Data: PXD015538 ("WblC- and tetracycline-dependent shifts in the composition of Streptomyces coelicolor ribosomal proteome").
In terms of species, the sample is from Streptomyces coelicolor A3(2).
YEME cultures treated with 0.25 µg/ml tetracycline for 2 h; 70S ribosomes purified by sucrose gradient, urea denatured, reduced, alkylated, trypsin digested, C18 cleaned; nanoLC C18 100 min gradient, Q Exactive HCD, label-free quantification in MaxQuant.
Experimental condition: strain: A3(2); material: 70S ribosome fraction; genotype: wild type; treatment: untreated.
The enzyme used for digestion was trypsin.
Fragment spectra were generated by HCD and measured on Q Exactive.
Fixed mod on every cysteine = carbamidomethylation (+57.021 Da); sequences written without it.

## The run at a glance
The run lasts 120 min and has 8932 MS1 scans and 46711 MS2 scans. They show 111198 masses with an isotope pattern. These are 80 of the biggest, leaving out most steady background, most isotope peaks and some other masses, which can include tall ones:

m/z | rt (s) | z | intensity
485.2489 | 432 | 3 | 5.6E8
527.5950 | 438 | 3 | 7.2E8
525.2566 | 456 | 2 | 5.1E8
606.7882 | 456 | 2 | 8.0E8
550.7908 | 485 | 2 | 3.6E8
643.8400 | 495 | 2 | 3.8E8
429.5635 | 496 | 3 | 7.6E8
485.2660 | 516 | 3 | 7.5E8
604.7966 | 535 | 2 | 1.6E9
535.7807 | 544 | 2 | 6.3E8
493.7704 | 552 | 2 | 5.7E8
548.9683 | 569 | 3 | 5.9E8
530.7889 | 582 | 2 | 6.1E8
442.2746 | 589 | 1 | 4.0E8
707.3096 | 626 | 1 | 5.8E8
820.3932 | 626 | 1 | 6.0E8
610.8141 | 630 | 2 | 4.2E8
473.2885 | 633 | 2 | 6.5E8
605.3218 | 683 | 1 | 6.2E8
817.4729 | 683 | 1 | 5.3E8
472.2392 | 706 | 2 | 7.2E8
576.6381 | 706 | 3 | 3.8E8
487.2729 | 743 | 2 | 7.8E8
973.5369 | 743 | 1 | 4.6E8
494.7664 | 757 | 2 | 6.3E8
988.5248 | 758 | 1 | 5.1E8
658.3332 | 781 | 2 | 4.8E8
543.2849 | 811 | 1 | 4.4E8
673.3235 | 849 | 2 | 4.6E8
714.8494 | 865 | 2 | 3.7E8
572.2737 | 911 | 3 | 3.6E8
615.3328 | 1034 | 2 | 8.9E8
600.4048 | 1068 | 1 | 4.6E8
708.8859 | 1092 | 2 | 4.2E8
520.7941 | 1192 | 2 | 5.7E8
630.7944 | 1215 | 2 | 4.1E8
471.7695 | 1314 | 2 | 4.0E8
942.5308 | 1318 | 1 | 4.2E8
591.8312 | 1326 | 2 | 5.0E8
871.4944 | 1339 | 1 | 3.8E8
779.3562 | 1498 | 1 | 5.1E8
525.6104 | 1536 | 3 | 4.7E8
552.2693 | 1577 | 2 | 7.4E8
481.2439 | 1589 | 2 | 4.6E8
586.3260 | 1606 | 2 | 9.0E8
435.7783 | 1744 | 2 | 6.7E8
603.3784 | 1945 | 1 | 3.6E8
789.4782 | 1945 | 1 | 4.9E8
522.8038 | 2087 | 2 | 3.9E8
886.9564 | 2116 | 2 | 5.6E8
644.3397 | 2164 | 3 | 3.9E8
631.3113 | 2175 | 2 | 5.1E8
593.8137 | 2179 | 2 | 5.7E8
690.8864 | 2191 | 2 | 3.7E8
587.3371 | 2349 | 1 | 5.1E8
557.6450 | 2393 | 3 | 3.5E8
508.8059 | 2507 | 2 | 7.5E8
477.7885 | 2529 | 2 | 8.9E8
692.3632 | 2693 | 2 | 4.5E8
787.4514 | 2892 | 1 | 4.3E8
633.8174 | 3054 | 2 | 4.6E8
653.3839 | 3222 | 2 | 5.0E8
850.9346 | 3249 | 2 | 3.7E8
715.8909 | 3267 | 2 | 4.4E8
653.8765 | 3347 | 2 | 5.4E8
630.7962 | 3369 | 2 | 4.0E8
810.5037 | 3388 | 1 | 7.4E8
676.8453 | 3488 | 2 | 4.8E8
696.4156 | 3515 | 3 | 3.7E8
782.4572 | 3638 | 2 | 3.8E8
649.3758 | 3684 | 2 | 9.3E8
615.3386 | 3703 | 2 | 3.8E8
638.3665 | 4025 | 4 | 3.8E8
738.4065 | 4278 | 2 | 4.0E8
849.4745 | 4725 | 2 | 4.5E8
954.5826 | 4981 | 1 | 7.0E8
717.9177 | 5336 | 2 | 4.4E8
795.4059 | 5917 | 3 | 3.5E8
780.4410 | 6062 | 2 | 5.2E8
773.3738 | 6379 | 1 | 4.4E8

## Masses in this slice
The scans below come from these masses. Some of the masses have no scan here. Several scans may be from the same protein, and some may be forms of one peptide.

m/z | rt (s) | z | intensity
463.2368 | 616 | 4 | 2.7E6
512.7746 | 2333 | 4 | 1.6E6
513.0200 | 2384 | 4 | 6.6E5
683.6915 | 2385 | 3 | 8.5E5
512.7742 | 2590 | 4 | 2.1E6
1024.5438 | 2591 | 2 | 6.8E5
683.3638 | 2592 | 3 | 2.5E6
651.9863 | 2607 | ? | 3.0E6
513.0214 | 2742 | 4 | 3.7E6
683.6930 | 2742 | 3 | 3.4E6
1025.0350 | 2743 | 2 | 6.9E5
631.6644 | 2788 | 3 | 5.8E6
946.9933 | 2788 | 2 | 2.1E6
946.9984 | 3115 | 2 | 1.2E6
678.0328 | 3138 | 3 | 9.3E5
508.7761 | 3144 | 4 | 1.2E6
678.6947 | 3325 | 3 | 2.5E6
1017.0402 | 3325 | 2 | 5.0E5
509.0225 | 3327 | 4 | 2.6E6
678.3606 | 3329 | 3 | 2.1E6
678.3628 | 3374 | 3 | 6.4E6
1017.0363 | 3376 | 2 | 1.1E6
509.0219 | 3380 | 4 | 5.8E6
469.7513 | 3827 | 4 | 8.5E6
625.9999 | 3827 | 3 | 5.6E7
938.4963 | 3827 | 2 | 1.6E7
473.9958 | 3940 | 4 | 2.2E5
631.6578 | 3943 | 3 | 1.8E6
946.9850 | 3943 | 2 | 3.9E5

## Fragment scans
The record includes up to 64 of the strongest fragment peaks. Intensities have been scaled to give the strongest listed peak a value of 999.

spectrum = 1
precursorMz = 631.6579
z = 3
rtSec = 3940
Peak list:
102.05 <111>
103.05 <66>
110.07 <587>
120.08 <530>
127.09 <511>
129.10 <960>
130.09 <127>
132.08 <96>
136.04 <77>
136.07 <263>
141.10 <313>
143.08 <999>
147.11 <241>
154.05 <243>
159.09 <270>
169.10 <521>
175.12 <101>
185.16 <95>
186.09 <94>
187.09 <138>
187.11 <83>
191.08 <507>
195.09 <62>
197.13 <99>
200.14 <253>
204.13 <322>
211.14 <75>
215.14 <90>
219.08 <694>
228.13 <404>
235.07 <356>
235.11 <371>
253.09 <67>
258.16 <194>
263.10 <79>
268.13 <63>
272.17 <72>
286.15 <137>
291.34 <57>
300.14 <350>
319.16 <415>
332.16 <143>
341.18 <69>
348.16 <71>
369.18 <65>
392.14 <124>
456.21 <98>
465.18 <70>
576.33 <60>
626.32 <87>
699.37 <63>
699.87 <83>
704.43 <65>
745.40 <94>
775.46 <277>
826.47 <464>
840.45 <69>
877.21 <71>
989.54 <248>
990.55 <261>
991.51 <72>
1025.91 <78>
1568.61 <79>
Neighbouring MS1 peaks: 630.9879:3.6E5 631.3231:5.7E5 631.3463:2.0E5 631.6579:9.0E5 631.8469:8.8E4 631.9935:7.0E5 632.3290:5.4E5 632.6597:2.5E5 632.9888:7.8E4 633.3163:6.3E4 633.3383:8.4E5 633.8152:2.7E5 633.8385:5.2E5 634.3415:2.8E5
Ranked matches:
  SMIVPAM(ox)LGHTIAVHN(deam)GK 85%
  SM(ox)IVPAMLGHTIAVHN(deam)GK 5%
The fragments leave the site open.
Source protein: Small ribosomal subunit protein uS19 (rpsS, Q9L0D6)
Explained peaks (first sequence):
129.10,y1-H2O
219.08,b2
110.07,immonium H
191.08,a2
319.16,y3
204.13,y2
147.11,y1
332.16,b3
130.09,y1-NH3
456.21,y4
626.32,y6
187.11,y2-NH3
840.45,y8

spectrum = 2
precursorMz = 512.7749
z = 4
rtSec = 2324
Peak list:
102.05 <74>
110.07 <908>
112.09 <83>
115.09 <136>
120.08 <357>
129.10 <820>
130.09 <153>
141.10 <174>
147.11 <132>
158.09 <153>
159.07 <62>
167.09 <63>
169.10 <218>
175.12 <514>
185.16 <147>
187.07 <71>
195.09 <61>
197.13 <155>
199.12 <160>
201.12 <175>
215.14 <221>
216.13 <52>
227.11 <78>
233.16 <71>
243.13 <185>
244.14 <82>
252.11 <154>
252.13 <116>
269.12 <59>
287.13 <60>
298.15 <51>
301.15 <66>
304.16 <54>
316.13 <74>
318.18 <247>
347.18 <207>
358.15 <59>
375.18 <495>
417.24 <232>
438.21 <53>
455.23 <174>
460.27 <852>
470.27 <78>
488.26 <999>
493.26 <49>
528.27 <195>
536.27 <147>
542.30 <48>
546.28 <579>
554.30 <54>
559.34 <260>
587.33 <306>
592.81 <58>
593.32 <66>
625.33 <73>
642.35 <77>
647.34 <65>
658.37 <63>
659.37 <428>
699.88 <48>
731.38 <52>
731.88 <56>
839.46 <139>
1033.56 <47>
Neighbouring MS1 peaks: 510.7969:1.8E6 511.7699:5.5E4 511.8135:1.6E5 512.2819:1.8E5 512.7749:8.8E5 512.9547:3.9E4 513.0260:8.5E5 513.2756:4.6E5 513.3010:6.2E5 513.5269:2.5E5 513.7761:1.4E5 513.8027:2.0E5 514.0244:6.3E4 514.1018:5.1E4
Ranked matches:
  RSMIVPAM(ox)LGHTIAVHNGK 99%
Source protein: Small ribosomal subunit protein uS19 (rpsS, Q9L0D6)
Explained peaks:
488.26,b4
110.07,immonium H
460.27,a4
129.10,y1-H2O
375.18,b3
587.33,b5
559.34,a5
318.18,y3
347.18,a3
528.27,b10-NH3(2+)
455.23,y4
130.09,y1-NH3
839.46,y8
147.11,y1
112.09,immonium R-NH3
244.14,b2
227.11,b2-NH3
316.13,int PAM(ox)
625.33,y6
301.15,y3-NH3
647.34,y12(2+)
358.15,b3-NH3
731.88,y14(2+) isotope
554.30,y5
438.21,y4-NH3
731.38,y14(2+)
1033.56,y10

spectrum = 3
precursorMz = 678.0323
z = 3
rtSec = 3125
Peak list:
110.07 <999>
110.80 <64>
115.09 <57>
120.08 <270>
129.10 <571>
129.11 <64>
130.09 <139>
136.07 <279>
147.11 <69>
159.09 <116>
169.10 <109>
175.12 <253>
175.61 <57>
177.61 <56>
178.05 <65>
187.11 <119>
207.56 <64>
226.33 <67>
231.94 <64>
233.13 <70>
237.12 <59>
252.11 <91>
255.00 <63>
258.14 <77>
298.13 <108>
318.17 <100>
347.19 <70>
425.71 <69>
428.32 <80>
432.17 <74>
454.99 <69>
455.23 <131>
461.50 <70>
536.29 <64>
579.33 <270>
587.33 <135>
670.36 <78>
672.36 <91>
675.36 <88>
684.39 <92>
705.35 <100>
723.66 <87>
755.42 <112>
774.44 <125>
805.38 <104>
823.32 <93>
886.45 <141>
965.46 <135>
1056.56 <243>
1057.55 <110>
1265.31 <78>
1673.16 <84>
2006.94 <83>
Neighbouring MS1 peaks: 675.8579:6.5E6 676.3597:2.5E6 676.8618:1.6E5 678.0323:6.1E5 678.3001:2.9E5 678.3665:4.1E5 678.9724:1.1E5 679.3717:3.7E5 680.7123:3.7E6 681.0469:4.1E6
Compared with scan 2, the neutral mass is about 16.00 Da lighter. Recurring here: that scan's b5, y1, y3 and y4.
Ranked matches:
  RSMIVPAMLGHTIAVHNGK 90%
Source protein: Small ribosomal subunit protein uS19 (rpsS, Q9L0D6)
Explained peaks:
110.07,immonium H
129.10,y1-H2O
1056.56,b10
886.45,b8
130.09,y1-NH3
587.33,b5
455.23,y4
187.11,y2-NH3
755.42,b7
318.17,y3
684.39,b6
672.36,prec-NH3(3+)
347.19,a3
147.11,y1

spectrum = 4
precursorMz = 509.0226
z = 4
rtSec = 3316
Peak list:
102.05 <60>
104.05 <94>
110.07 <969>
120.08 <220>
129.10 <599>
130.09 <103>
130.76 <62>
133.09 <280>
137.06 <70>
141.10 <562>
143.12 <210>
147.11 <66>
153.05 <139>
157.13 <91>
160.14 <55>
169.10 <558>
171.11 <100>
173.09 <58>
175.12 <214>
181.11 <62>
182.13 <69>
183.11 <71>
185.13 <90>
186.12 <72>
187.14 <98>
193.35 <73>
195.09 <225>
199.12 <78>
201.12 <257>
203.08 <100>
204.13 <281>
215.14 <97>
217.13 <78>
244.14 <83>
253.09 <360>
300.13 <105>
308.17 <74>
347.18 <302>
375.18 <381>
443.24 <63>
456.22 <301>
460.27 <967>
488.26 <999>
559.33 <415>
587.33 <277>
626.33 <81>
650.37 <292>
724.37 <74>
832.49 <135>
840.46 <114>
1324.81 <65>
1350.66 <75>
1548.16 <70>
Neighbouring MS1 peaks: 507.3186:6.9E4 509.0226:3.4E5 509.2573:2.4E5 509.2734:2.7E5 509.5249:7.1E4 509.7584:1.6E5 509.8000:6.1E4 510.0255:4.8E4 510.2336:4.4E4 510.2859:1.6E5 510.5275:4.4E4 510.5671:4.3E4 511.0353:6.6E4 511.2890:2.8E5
Relative to scan 3, the neutral mass is about 0.99 Da heavier. Recurring here: scan 3's b5 and y1. Shifted by that mass: that scan's y4 to 456.22.
Ranked matches:
  RSMIVPAMLGHTIAVHN(deam)GK 98%
Source protein: Small ribosomal subunit protein uS19 (rpsS, Q9L0D6)
Explained peaks:
488.26,b4
110.07,immonium H
460.27,a4
129.10,y1-H2O
559.33,a5
375.18,b3
347.18,a3
456.22,y4
204.13,y2
587.33,b5
840.46,y8
300.13,int PAM
130.09,y1-NH3
104.05,immonium M
244.14,b2
626.33,y6
308.17,int LGH
186.12,y2-H2O
147.11,y1

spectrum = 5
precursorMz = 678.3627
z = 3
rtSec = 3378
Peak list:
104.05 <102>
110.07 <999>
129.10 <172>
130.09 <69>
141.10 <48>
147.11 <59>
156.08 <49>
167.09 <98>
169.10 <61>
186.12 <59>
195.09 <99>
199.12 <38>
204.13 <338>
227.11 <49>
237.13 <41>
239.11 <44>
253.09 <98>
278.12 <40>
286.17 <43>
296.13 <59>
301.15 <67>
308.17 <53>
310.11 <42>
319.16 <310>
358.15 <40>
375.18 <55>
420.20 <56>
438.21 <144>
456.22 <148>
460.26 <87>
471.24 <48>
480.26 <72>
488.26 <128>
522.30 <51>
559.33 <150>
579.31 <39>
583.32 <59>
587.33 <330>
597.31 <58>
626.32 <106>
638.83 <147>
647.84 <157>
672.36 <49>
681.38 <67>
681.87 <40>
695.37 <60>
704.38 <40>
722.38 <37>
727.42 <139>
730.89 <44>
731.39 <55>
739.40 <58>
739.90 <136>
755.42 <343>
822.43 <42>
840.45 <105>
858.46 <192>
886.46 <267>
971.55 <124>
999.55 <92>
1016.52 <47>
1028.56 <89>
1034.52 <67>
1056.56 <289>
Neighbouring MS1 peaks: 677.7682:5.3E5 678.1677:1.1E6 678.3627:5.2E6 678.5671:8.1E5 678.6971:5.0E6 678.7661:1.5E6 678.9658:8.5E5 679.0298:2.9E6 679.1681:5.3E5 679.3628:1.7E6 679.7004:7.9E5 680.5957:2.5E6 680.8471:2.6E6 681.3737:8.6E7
Same neutral mass as scan 4, in a different charge state. The peaks in common include that scan's b3, b4, b5, y1, y2, y4, y6 and y8.
Ranked matches:
  RSMIVPAMLGHTIAVHN(deam)GK 99%
Source protein: Small ribosomal subunit protein uS19 (rpsS, Q9L0D6)
Explained peaks:
110.07,immonium H
755.42,b7
204.13,y2
587.33,b5
319.16,y3
1056.56,b10
886.46,b8
858.46,a8
129.10,y1-H2O
647.84,b12(2+)
559.33,a5
456.22,y4
638.83,b12-H2O(2+)
438.21,y4-H2O
727.42,a7
739.90,b14(2+)
488.26,b4
626.32,y6
840.45,y8
104.05,immonium M
195.09,int GH
167.09,int GH-CO
253.09,int HN(deam)
1028.56,a10
460.26,a4
480.26,y9-H2O(2+)
130.09,y1-NH3
301.15,y3-H2O
1034.52,y10
169.10,int PA
695.37,b13-H2O(2+)
147.11,y1
186.12,y2-H2O
296.13,int GHT
739.40,y7
597.31,b11(2+)
731.39,b14-NH3(2+)
375.18,b3
308.17,int LGH
672.36,prec-H2O(3+)
227.11,b2-NH3
141.10,int PA-CO
471.24,b4-NH3
1016.52,y10-H2O
730.89,b14-H2O(2+)
239.11,int HT
286.17,int TIA
822.43,y8-H2O
310.11,int HN(deam)G
237.13,int VH
358.15,b3-NH3
278.12,int GHT-H2O
704.38,b13(2+)
722.38,y7-NH3

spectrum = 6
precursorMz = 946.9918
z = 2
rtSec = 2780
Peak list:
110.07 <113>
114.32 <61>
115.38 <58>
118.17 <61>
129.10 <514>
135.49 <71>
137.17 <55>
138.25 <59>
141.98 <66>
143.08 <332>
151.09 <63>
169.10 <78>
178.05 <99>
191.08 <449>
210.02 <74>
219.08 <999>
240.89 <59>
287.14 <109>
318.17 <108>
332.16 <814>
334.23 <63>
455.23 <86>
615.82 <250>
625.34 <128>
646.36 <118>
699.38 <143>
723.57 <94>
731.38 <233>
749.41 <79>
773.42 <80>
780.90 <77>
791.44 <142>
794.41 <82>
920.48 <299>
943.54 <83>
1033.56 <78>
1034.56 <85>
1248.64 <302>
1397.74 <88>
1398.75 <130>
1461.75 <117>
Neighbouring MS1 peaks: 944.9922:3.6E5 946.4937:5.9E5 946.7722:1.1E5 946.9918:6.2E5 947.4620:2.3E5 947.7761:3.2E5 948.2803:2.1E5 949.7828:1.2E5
Ranked matches:
  SMIVPAM(ox)LGHTIAVHNGK with an M+1 precursor 85%
Source protein: Small ribosomal subunit protein uS19 (rpsS, Q9L0D6)
Explained peaks:
219.08,b2
332.16,b3
129.10,y1-H2O
191.08,a2
731.38,y14(2+)
699.38,y14-CH4SO(2+)
1398.75,y14-CH4SO isotope
625.34,y6
1461.75,y14
110.07,immonium H
318.17,y3
1397.74,y14-CH4SO
455.23,y4
1034.56,y10 isotope
169.10,int PA
1033.56,y10
780.90,y15(2+)

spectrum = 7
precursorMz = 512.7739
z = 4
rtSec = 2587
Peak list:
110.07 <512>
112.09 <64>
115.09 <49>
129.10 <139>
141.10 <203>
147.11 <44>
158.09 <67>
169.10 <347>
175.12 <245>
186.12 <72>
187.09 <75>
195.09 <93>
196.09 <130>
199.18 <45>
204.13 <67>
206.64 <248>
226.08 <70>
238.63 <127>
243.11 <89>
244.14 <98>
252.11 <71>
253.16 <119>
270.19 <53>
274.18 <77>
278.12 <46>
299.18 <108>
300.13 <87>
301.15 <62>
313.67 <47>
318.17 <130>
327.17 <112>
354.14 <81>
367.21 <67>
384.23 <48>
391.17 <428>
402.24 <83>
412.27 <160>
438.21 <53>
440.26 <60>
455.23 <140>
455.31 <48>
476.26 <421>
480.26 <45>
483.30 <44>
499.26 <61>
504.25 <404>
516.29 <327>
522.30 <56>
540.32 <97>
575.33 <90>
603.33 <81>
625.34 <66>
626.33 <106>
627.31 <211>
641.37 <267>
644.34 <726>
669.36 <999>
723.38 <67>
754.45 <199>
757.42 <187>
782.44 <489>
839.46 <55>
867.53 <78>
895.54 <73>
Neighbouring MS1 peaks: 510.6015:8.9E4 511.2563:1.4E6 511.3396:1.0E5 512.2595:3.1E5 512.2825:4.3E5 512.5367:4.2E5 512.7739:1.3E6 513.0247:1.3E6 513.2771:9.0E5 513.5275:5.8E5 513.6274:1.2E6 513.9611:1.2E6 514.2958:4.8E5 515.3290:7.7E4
Same precursor as scan 2, but 4 min later. A modification may sit on another residue here, which would move the fragments between the two sites. Recurring here: that scan's b2, y1, y3, y4, y6 and y8.
Ranked matches:
  RSM(ox)IVPAMLGHTIAVHNGK 99%
Source protein: Small ribosomal subunit protein uS19 (rpsS, Q9L0D6)
Explained peaks:
110.07,immonium H
391.17,b3
476.26,a4
504.25,b4
455.23,y4
129.10,y1-H2O
318.17,y3
196.09,b3(2+)
327.17,b3-CH4SO
244.14,b2
575.33,a5
300.13,int PAM
603.33,b5
187.09,b3-H2O(2+)
186.12,y2-H2O
723.38,y14(2+)
204.13,y2
625.34,y6
112.09,immonium R-NH3
301.15,y3-NH3
440.26,b4-CH4SO
839.46,y8
438.21,y4-NH3
480.26,y9-NH3(2+)
147.11,y1

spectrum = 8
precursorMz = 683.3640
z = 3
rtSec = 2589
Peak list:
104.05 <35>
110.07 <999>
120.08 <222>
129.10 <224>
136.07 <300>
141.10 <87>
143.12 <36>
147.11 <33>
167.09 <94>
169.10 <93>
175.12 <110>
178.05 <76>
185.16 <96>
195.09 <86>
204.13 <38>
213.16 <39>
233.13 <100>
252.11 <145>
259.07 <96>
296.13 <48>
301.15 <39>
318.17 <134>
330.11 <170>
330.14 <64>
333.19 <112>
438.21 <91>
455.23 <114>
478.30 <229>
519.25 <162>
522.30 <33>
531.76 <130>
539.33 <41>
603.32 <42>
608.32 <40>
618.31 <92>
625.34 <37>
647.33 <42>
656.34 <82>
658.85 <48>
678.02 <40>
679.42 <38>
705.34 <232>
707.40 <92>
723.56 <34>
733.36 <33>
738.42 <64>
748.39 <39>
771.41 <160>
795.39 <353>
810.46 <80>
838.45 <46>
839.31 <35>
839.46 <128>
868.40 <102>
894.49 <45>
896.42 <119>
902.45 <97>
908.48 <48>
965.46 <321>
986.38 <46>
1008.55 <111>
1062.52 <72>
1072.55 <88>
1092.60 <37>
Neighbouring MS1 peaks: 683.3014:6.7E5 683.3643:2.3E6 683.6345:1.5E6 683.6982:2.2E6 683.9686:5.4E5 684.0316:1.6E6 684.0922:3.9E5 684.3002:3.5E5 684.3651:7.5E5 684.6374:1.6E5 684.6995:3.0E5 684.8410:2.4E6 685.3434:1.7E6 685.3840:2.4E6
The same neutral mass as scan 2, in a different charge state, but 4 min later. A modification may sit on another residue here, which would move the fragments between the two sites. Shared peaks include scan 2's y1, y3, y4, y6 and y8.
Ranked matches:
  RSM(ox)IVPAMLGHTIAVHNGK 98%
Source protein: Small ribosomal subunit protein uS19 (rpsS, Q9L0D6)
Explained peaks:
110.07,immonium H
129.10,y1-H2O
771.41,b7
318.17,y3
839.46,y8
455.23,y4
1008.55,b10-CH4SO
902.45,b8
438.21,y4-NH3
1072.55,b10
738.42,y7
296.13,int GHT
838.45,b8-CH4SO
603.32,b5
539.33,b5-CH4SO
608.32,y6-NH3
301.15,y3-NH3
204.13,y2
625.34,y6
104.05,immonium M
147.11,y1

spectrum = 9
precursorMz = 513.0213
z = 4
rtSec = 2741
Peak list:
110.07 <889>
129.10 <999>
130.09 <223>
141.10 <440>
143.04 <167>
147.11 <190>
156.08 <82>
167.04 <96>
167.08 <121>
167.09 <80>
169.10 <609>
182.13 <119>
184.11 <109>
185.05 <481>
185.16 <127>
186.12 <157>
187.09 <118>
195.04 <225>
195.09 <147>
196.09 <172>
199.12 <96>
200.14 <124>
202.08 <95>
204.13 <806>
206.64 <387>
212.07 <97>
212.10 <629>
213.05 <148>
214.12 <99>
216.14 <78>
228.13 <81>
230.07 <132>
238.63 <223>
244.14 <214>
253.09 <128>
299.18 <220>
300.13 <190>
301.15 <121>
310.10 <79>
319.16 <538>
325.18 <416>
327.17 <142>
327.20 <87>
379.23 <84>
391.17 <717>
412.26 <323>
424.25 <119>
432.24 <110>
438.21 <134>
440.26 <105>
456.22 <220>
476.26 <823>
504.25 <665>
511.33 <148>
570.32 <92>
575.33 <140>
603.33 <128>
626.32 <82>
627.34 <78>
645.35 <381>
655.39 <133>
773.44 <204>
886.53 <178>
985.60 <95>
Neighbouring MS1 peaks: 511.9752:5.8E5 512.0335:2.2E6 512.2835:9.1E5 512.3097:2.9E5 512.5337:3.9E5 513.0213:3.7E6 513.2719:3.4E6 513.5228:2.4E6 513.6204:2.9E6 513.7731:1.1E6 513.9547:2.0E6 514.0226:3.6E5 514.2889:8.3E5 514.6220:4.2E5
Against scan 2, the neutral mass is about 0.99 Da heavier. The peaks in common include that scan's b2 and y1. Moved by the same mass: scan 2's y3 to 319.16, y4 to 456.22, y6 to 626.32.
Ranked matches:
  RSM(ox)IVPAMLGHTIAVHN(deam)GK 99%
Source protein: Small ribosomal subunit protein uS19 (rpsS, Q9L0D6)
Explained peaks:
129.10,y1-H2O
110.07,immonium H
476.26,a4
204.13,y2
391.17,b3
504.25,b4
319.16,y3
130.09,y1-NH3
456.22,y4
244.14,b2
147.11,y1
300.13,int PAM
196.09,b3(2+)
186.12,y2-H2O
575.33,a5
438.21,y4-H2O
603.33,b5
301.15,y3-H2O
187.09,b3-H2O(2+)
440.26,b4-CH4SO
626.32,y6
216.14,a2

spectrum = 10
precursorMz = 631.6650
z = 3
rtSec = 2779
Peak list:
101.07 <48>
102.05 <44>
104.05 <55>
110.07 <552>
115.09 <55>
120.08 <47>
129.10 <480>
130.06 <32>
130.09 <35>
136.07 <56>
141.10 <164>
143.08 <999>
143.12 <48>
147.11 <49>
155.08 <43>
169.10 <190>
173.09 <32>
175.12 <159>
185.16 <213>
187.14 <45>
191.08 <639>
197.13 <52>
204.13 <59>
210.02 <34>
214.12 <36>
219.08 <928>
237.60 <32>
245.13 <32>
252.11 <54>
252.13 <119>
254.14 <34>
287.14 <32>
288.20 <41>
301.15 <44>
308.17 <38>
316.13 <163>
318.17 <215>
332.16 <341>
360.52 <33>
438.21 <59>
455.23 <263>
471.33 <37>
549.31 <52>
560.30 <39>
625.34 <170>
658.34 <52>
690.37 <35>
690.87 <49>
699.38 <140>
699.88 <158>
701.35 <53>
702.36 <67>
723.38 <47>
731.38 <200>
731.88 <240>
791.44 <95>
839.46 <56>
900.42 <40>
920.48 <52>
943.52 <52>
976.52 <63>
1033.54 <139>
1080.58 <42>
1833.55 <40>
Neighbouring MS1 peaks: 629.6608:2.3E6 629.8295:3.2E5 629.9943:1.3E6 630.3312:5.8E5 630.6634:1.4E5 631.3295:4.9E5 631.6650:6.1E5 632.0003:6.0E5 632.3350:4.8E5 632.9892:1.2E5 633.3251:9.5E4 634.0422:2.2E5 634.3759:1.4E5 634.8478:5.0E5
Ranked matches:
  SMIVPAM(ox)LGHTIAVHNGK with an M+1 precursor 98%
Source protein: Small ribosomal subunit protein uS19 (rpsS, Q9L0D6)
Explained peaks:
219.08,b2
191.08,a2
110.07,immonium H
129.10,y1-H2O
332.16,b3
455.23,y4
731.88,y14(2+) isotope
318.17,y3
731.38,y14(2+)
169.10,int PA
625.34,y6
141.10,int PA-CO
316.13,int PAM(ox)
699.88,y14-CH4SO(2+) isotope
699.38,y14-CH4SO(2+)
1033.54,y10
976.52,y9
204.13,y2
438.21,y4-NH3
839.46,y8
104.05,immonium M
252.11,int HN
197.13,int VP
147.11,y1
301.15,y3-NH3
308.17,int LGH
130.09,y1-NH3
245.13,int MI

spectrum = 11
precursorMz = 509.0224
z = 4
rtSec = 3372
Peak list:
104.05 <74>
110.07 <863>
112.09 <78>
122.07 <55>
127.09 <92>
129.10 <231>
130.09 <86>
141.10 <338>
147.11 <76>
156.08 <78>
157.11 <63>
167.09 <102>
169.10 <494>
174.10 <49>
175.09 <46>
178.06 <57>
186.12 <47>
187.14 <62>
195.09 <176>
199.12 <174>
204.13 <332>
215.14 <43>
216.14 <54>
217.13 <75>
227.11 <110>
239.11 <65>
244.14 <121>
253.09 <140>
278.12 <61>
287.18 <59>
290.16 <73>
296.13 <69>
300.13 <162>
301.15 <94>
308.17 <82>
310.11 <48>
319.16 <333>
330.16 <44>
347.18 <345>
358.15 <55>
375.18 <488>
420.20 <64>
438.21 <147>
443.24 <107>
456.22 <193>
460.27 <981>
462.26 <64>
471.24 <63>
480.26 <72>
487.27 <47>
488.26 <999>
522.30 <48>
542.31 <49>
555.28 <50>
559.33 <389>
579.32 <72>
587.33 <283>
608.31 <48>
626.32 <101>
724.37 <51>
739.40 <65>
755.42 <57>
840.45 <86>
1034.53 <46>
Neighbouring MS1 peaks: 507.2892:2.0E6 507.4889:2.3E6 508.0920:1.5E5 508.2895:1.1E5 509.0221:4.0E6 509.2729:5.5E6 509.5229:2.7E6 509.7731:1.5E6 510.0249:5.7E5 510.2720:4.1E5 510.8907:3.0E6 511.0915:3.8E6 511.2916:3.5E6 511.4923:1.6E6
The same precursor as scan 4. Recurring here: scan 4's b3, b4, b5, y1, y2, y4, y6 and y8.
Ranked matches:
  RSMIVPAMLGHTIAVHN(deam)GK 99%
Source protein: Small ribosomal subunit protein uS19 (rpsS, Q9L0D6)
Explained peaks:
488.26,b4
460.27,a4
110.07,immonium H
169.10,int PA
375.18,b3
559.33,a5
347.18,a3
141.10,int PA-CO
319.16,y3
204.13,y2
587.33,b5
129.10,y1-H2O
456.22,y4
195.09,int GH
300.13,int PAM
438.21,y4-H2O
253.09,int HN(deam)
244.14,b2
227.11,b2-NH3
167.09,int GH-CO
626.32,y6
301.15,y3-H2O
130.09,y1-NH3
840.45,y8
308.17,int LGH
112.09,immonium R-NH3
147.11,y1
104.05,immonium M
480.26,y9-H2O(2+)
296.13,int GHT
739.40,y7
239.11,int HT
471.24,b4-NH3
187.14,int TI-CO
278.12,int GHT-H2O
755.42,b7
358.15,b3-NH3
216.14,a2
555.28,y5
310.11,int HN(deam)G
186.12,y2-H2O
1034.53,y10
215.14,int TI

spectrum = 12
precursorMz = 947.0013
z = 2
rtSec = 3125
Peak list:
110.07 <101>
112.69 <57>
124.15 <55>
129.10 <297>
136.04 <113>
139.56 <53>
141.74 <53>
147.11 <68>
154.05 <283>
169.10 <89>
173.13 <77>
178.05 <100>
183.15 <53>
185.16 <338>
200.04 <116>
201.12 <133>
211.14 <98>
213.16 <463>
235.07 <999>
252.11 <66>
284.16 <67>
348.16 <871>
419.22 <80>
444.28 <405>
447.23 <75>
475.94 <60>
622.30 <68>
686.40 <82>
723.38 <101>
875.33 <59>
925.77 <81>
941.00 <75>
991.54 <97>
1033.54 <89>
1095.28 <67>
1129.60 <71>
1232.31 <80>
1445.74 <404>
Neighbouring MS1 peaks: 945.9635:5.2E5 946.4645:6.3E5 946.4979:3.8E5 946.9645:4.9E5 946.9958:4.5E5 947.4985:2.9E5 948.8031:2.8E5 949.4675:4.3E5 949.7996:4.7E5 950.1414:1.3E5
Ranked matches:
  SM(ox)IVPAMLGHTIAVHNGK with an M+1 precursor 45%
Source protein: Small ribosomal subunit protein uS19 (rpsS, Q9L0D6), if the peptide is right
Explained peaks:
235.07,b2
348.16,b3
213.16,int IV
1445.74,y14
185.16,int IV-CO
129.10,y1-H2O
110.07,immonium H
723.38,y14(2+)
169.10,int PA
1033.54,y10
419.22,a4
447.23,b4
1129.60,y11-NH3
147.11,y1
284.16,b3-CH4SO
252.11,int HN

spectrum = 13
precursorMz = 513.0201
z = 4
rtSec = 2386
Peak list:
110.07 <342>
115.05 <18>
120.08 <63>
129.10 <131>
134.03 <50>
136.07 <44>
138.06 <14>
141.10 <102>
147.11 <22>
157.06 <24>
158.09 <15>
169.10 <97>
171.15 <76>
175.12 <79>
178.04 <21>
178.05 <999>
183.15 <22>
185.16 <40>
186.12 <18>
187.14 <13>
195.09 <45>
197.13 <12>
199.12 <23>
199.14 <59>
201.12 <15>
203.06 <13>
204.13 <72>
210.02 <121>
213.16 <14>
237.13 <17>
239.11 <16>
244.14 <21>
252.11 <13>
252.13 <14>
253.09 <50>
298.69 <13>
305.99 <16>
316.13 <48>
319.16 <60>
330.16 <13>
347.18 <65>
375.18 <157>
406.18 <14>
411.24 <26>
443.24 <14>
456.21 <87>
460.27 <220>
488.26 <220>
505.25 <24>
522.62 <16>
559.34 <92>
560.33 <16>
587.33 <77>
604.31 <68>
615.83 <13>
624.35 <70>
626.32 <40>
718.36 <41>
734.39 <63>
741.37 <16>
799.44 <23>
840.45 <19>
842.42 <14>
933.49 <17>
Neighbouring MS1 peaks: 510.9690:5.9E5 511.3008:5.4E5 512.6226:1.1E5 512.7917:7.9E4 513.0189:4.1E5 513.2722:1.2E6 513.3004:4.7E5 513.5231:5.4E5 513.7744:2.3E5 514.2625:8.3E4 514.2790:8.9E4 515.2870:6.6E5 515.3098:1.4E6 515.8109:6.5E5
Same precursor as scan 9, but 6 min earlier. A modification may sit on another residue here, which would move the fragments between the two sites. Shared peaks include scan 9's b2, y1, y2, y3, y4 and y6.
Ranked matches:
  RSMIVPAM(ox)LGHTIAVHN(deam)GK 98%
Source protein: Small ribosomal subunit protein uS19 (rpsS, Q9L0D6)
Explained peaks:
110.07,immonium H
488.26,b4
460.27,a4
375.18,b3
129.10,y1-H2O
559.34,a5
456.21,y4
587.33,b5
204.13,y2
347.18,a3
319.16,y3
316.13,int PAM(ox)
626.32,y6
147.11,y1
244.14,b2
840.45,y8
186.12,y2-H2O

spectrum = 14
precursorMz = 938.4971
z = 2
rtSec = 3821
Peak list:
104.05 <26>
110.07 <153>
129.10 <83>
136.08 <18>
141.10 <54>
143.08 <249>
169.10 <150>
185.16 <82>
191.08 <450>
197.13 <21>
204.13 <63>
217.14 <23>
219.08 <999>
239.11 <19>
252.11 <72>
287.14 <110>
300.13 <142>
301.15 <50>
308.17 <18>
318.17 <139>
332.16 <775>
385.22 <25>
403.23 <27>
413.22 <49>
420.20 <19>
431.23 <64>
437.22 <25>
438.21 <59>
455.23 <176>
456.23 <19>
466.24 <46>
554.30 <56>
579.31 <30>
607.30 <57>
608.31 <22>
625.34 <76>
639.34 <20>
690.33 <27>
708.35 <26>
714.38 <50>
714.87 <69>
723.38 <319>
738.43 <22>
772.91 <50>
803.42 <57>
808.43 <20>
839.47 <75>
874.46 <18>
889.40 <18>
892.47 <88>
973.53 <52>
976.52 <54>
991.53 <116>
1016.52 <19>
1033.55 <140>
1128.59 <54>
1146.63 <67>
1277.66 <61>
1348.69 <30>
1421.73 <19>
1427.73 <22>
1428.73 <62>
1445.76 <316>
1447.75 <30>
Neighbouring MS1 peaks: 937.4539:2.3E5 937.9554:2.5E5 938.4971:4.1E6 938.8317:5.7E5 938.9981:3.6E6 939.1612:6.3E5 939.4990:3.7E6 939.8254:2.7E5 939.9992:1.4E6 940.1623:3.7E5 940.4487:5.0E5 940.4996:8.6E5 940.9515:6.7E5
Relative to scan 3, the neutral mass is about 156.10 Da lighter. The peaks in common include that scan's y3 and y4. Moved by the same mass: that scan's b5 to 431.23 (b4 here).
Ranked matches:
  SMIVPAMLGHTIAVHNGK 99%
Source protein: Small ribosomal subunit protein uS19 (rpsS, Q9L0D6)
Explained peaks:
219.08,b2
332.16,b3
191.08,a2
723.38,y14(2+)
1445.76,y14
455.23,y4
110.07,immonium H
169.10,int PA
300.13,int PAM
1033.55,y10
318.17,y3
129.10,y1-H2O
625.34,y6
839.47,y8
252.11,int HN
714.87,y14-NH3(2+)
1146.63,y11
431.23,b4
204.13,y2
1428.73,y14-NH3
1277.66,y12
438.21,y4-NH3
607.30,int PAMLGH
554.30,y5
976.52,y9
141.10,int PA-CO
301.15,y3-NH3
772.91,y15(2+)
714.38,y14-H2O(2+)
413.22,b4-H2O
1348.69,y13
403.23,a4
104.05,immonium M
437.22,y4-H2O
608.31,y6-NH3
1427.73,y14-H2O
738.43,y7
197.13,int VP
639.34,y12(2+)
1016.52,y10-NH3
239.11,int HT
308.17,int LGH

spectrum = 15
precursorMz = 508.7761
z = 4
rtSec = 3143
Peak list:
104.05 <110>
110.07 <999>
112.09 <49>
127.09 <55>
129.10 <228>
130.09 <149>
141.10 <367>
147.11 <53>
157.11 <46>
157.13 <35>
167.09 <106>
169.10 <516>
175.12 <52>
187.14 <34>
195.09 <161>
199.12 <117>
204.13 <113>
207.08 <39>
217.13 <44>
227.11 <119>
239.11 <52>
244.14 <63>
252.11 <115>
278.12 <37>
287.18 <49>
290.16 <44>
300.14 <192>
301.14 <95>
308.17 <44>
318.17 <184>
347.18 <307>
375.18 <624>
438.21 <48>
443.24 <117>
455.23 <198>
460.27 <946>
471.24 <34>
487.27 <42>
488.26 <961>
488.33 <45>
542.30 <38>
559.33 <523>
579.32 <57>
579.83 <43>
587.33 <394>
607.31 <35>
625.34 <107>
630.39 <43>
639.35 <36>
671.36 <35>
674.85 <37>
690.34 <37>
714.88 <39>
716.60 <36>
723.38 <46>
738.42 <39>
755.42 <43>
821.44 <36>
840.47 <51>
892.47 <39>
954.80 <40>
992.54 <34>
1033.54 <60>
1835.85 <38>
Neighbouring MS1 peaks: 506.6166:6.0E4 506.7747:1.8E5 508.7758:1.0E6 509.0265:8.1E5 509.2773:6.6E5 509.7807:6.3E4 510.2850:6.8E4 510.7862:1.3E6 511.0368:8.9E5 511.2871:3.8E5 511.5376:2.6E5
Same neutral mass as scan 3, in a different charge state and at about the same time. Recurring here: scan 3's b5, b7, y1, y3 and y4.
Ranked matches:
  RSMIVPAMLGHTIAVHNGK 99%
Source protein: Small ribosomal subunit protein uS19 (rpsS, Q9L0D6)
Explained peaks:
110.07,immonium H
488.26,b4
460.27,a4
375.18,b3
559.33,a5
169.10,int PA
587.33,b5
141.10,int PA-CO
347.18,a3
129.10,y1-H2O
455.23,y4
300.14,int PAM
318.17,y3
195.09,int GH
130.09,y1-NH3
227.11,b2-NH3
252.11,int HN
204.13,y2
104.05,immonium M
625.34,y6
167.09,int GH-CO
301.14,y3-NH3
244.14,b2
1033.54,y10
147.11,y1
239.11,int HT
112.09,immonium R-NH3
438.21,y4-NH3
723.38,y14(2+)
308.17,int LGH
755.42,b7
738.42,y7
674.85,y13(2+)
471.24,b4-NH3

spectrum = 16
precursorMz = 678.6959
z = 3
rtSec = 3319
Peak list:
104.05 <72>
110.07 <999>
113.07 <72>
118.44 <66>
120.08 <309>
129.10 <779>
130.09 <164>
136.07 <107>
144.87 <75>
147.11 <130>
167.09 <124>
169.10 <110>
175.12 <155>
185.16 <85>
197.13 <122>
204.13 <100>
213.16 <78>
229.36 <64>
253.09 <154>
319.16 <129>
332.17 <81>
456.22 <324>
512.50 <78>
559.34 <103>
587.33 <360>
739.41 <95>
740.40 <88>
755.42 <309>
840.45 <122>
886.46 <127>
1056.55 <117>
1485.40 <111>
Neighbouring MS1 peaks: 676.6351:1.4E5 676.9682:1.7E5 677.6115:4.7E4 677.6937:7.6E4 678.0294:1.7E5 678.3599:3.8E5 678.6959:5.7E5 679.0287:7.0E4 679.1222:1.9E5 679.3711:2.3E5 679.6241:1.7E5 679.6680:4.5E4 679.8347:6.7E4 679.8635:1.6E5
Ranked matches:
  RSMIVPAMLGHTIAVHN(deam)GK with an M+1 precursor 90%
Source protein: Small ribosomal subunit protein uS19 (rpsS, Q9L0D6)
Explained peaks:
110.07,immonium H
129.10,y1-H2O
587.33,b5
456.22,y4
755.42,b7
130.09,y1-NH3
253.09,int HN(deam)
147.11,y1
319.16,y3
886.46,b8
197.13,int VP
840.45,y8
169.10,int PA
559.34,a5
204.13,y2
739.41,y7
185.16,int IV-CO
213.16,int IV
104.05,immonium M

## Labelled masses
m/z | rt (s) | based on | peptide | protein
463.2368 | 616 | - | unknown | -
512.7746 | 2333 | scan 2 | RSMIVPAM(ox)LGHTIAVHNGK | rpsS
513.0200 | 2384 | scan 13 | RSMIVPAM(ox)LGHTIAVHN(deam)GK | rpsS
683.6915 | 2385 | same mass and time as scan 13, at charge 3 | RSMIVPAM(ox)LGHTIAVHN(deam)GK | rpsS
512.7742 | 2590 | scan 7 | RSM(ox)IVPAMLGHTIAVHNGK | rpsS
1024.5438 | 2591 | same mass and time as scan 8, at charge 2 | RSM(ox)IVPAMLGHTIAVHNGK | rpsS
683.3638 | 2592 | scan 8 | RSM(ox)IVPAMLGHTIAVHNGK | rpsS
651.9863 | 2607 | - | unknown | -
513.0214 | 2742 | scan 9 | RSM(ox)IVPAMLGHTIAVHN(deam)GK | rpsS
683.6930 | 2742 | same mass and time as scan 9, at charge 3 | RSM(ox)IVPAMLGHTIAVHN(deam)GK | rpsS
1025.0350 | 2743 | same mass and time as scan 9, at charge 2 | RSM(ox)IVPAMLGHTIAVHN(deam)GK | rpsS
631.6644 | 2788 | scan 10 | SMIVPAM(ox)LGHTIAVHNGK with an M+1 precursor | rpsS
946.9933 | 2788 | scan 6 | SMIVPAM(ox)LGHTIAVHNGK with an M+1 precursor | rpsS
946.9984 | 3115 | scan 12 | SM(ox)IVPAMLGHTIAVHNGK with an M+1 precursor (only a guess) | rpsS, if the peptide is right
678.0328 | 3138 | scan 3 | RSMIVPAMLGHTIAVHNGK | rpsS
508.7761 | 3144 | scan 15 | RSMIVPAMLGHTIAVHNGK | rpsS
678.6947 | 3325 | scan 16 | RSMIVPAMLGHTIAVHN(deam)GK with an M+1 precursor | rpsS
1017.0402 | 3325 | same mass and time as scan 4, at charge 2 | RSMIVPAMLGHTIAVHN(deam)GK | rpsS
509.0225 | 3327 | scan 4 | RSMIVPAMLGHTIAVHN(deam)GK | rpsS
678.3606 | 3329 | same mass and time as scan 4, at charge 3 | RSMIVPAMLGHTIAVHN(deam)GK | rpsS
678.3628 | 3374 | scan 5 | RSMIVPAMLGHTIAVHN(deam)GK | rpsS
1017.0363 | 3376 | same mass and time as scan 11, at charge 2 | RSMIVPAMLGHTIAVHN(deam)GK | rpsS
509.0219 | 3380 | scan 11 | RSMIVPAMLGHTIAVHN(deam)GK | rpsS
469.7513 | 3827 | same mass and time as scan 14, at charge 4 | SMIVPAMLGHTIAVHNGK | rpsS
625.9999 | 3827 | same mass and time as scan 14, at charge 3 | SMIVPAMLGHTIAVHNGK | rpsS
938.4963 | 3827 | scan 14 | SMIVPAMLGHTIAVHNGK | rpsS
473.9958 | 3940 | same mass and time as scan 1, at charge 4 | SMIVPAM(ox)LGHTIAVHN(deam)GK (site uncertain) | rpsS
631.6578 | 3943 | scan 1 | SMIVPAM(ox)LGHTIAVHN(deam)GK (site uncertain) | rpsS
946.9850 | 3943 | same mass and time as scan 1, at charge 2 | SMIVPAM(ox)LGHTIAVHN(deam)GK (site uncertain) | rpsS

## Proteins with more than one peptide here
- Scans 1, 2, 3, 4, 5, 6, 7, 8, 9, 10, 11, 13, 14, 15 and 16: 2 peptides of Small ribosomal subunit protein uS19 (rpsS, Q9L0D6). These scans cover residues 37-55 of its 93 residues. Scan 12 may belong here too.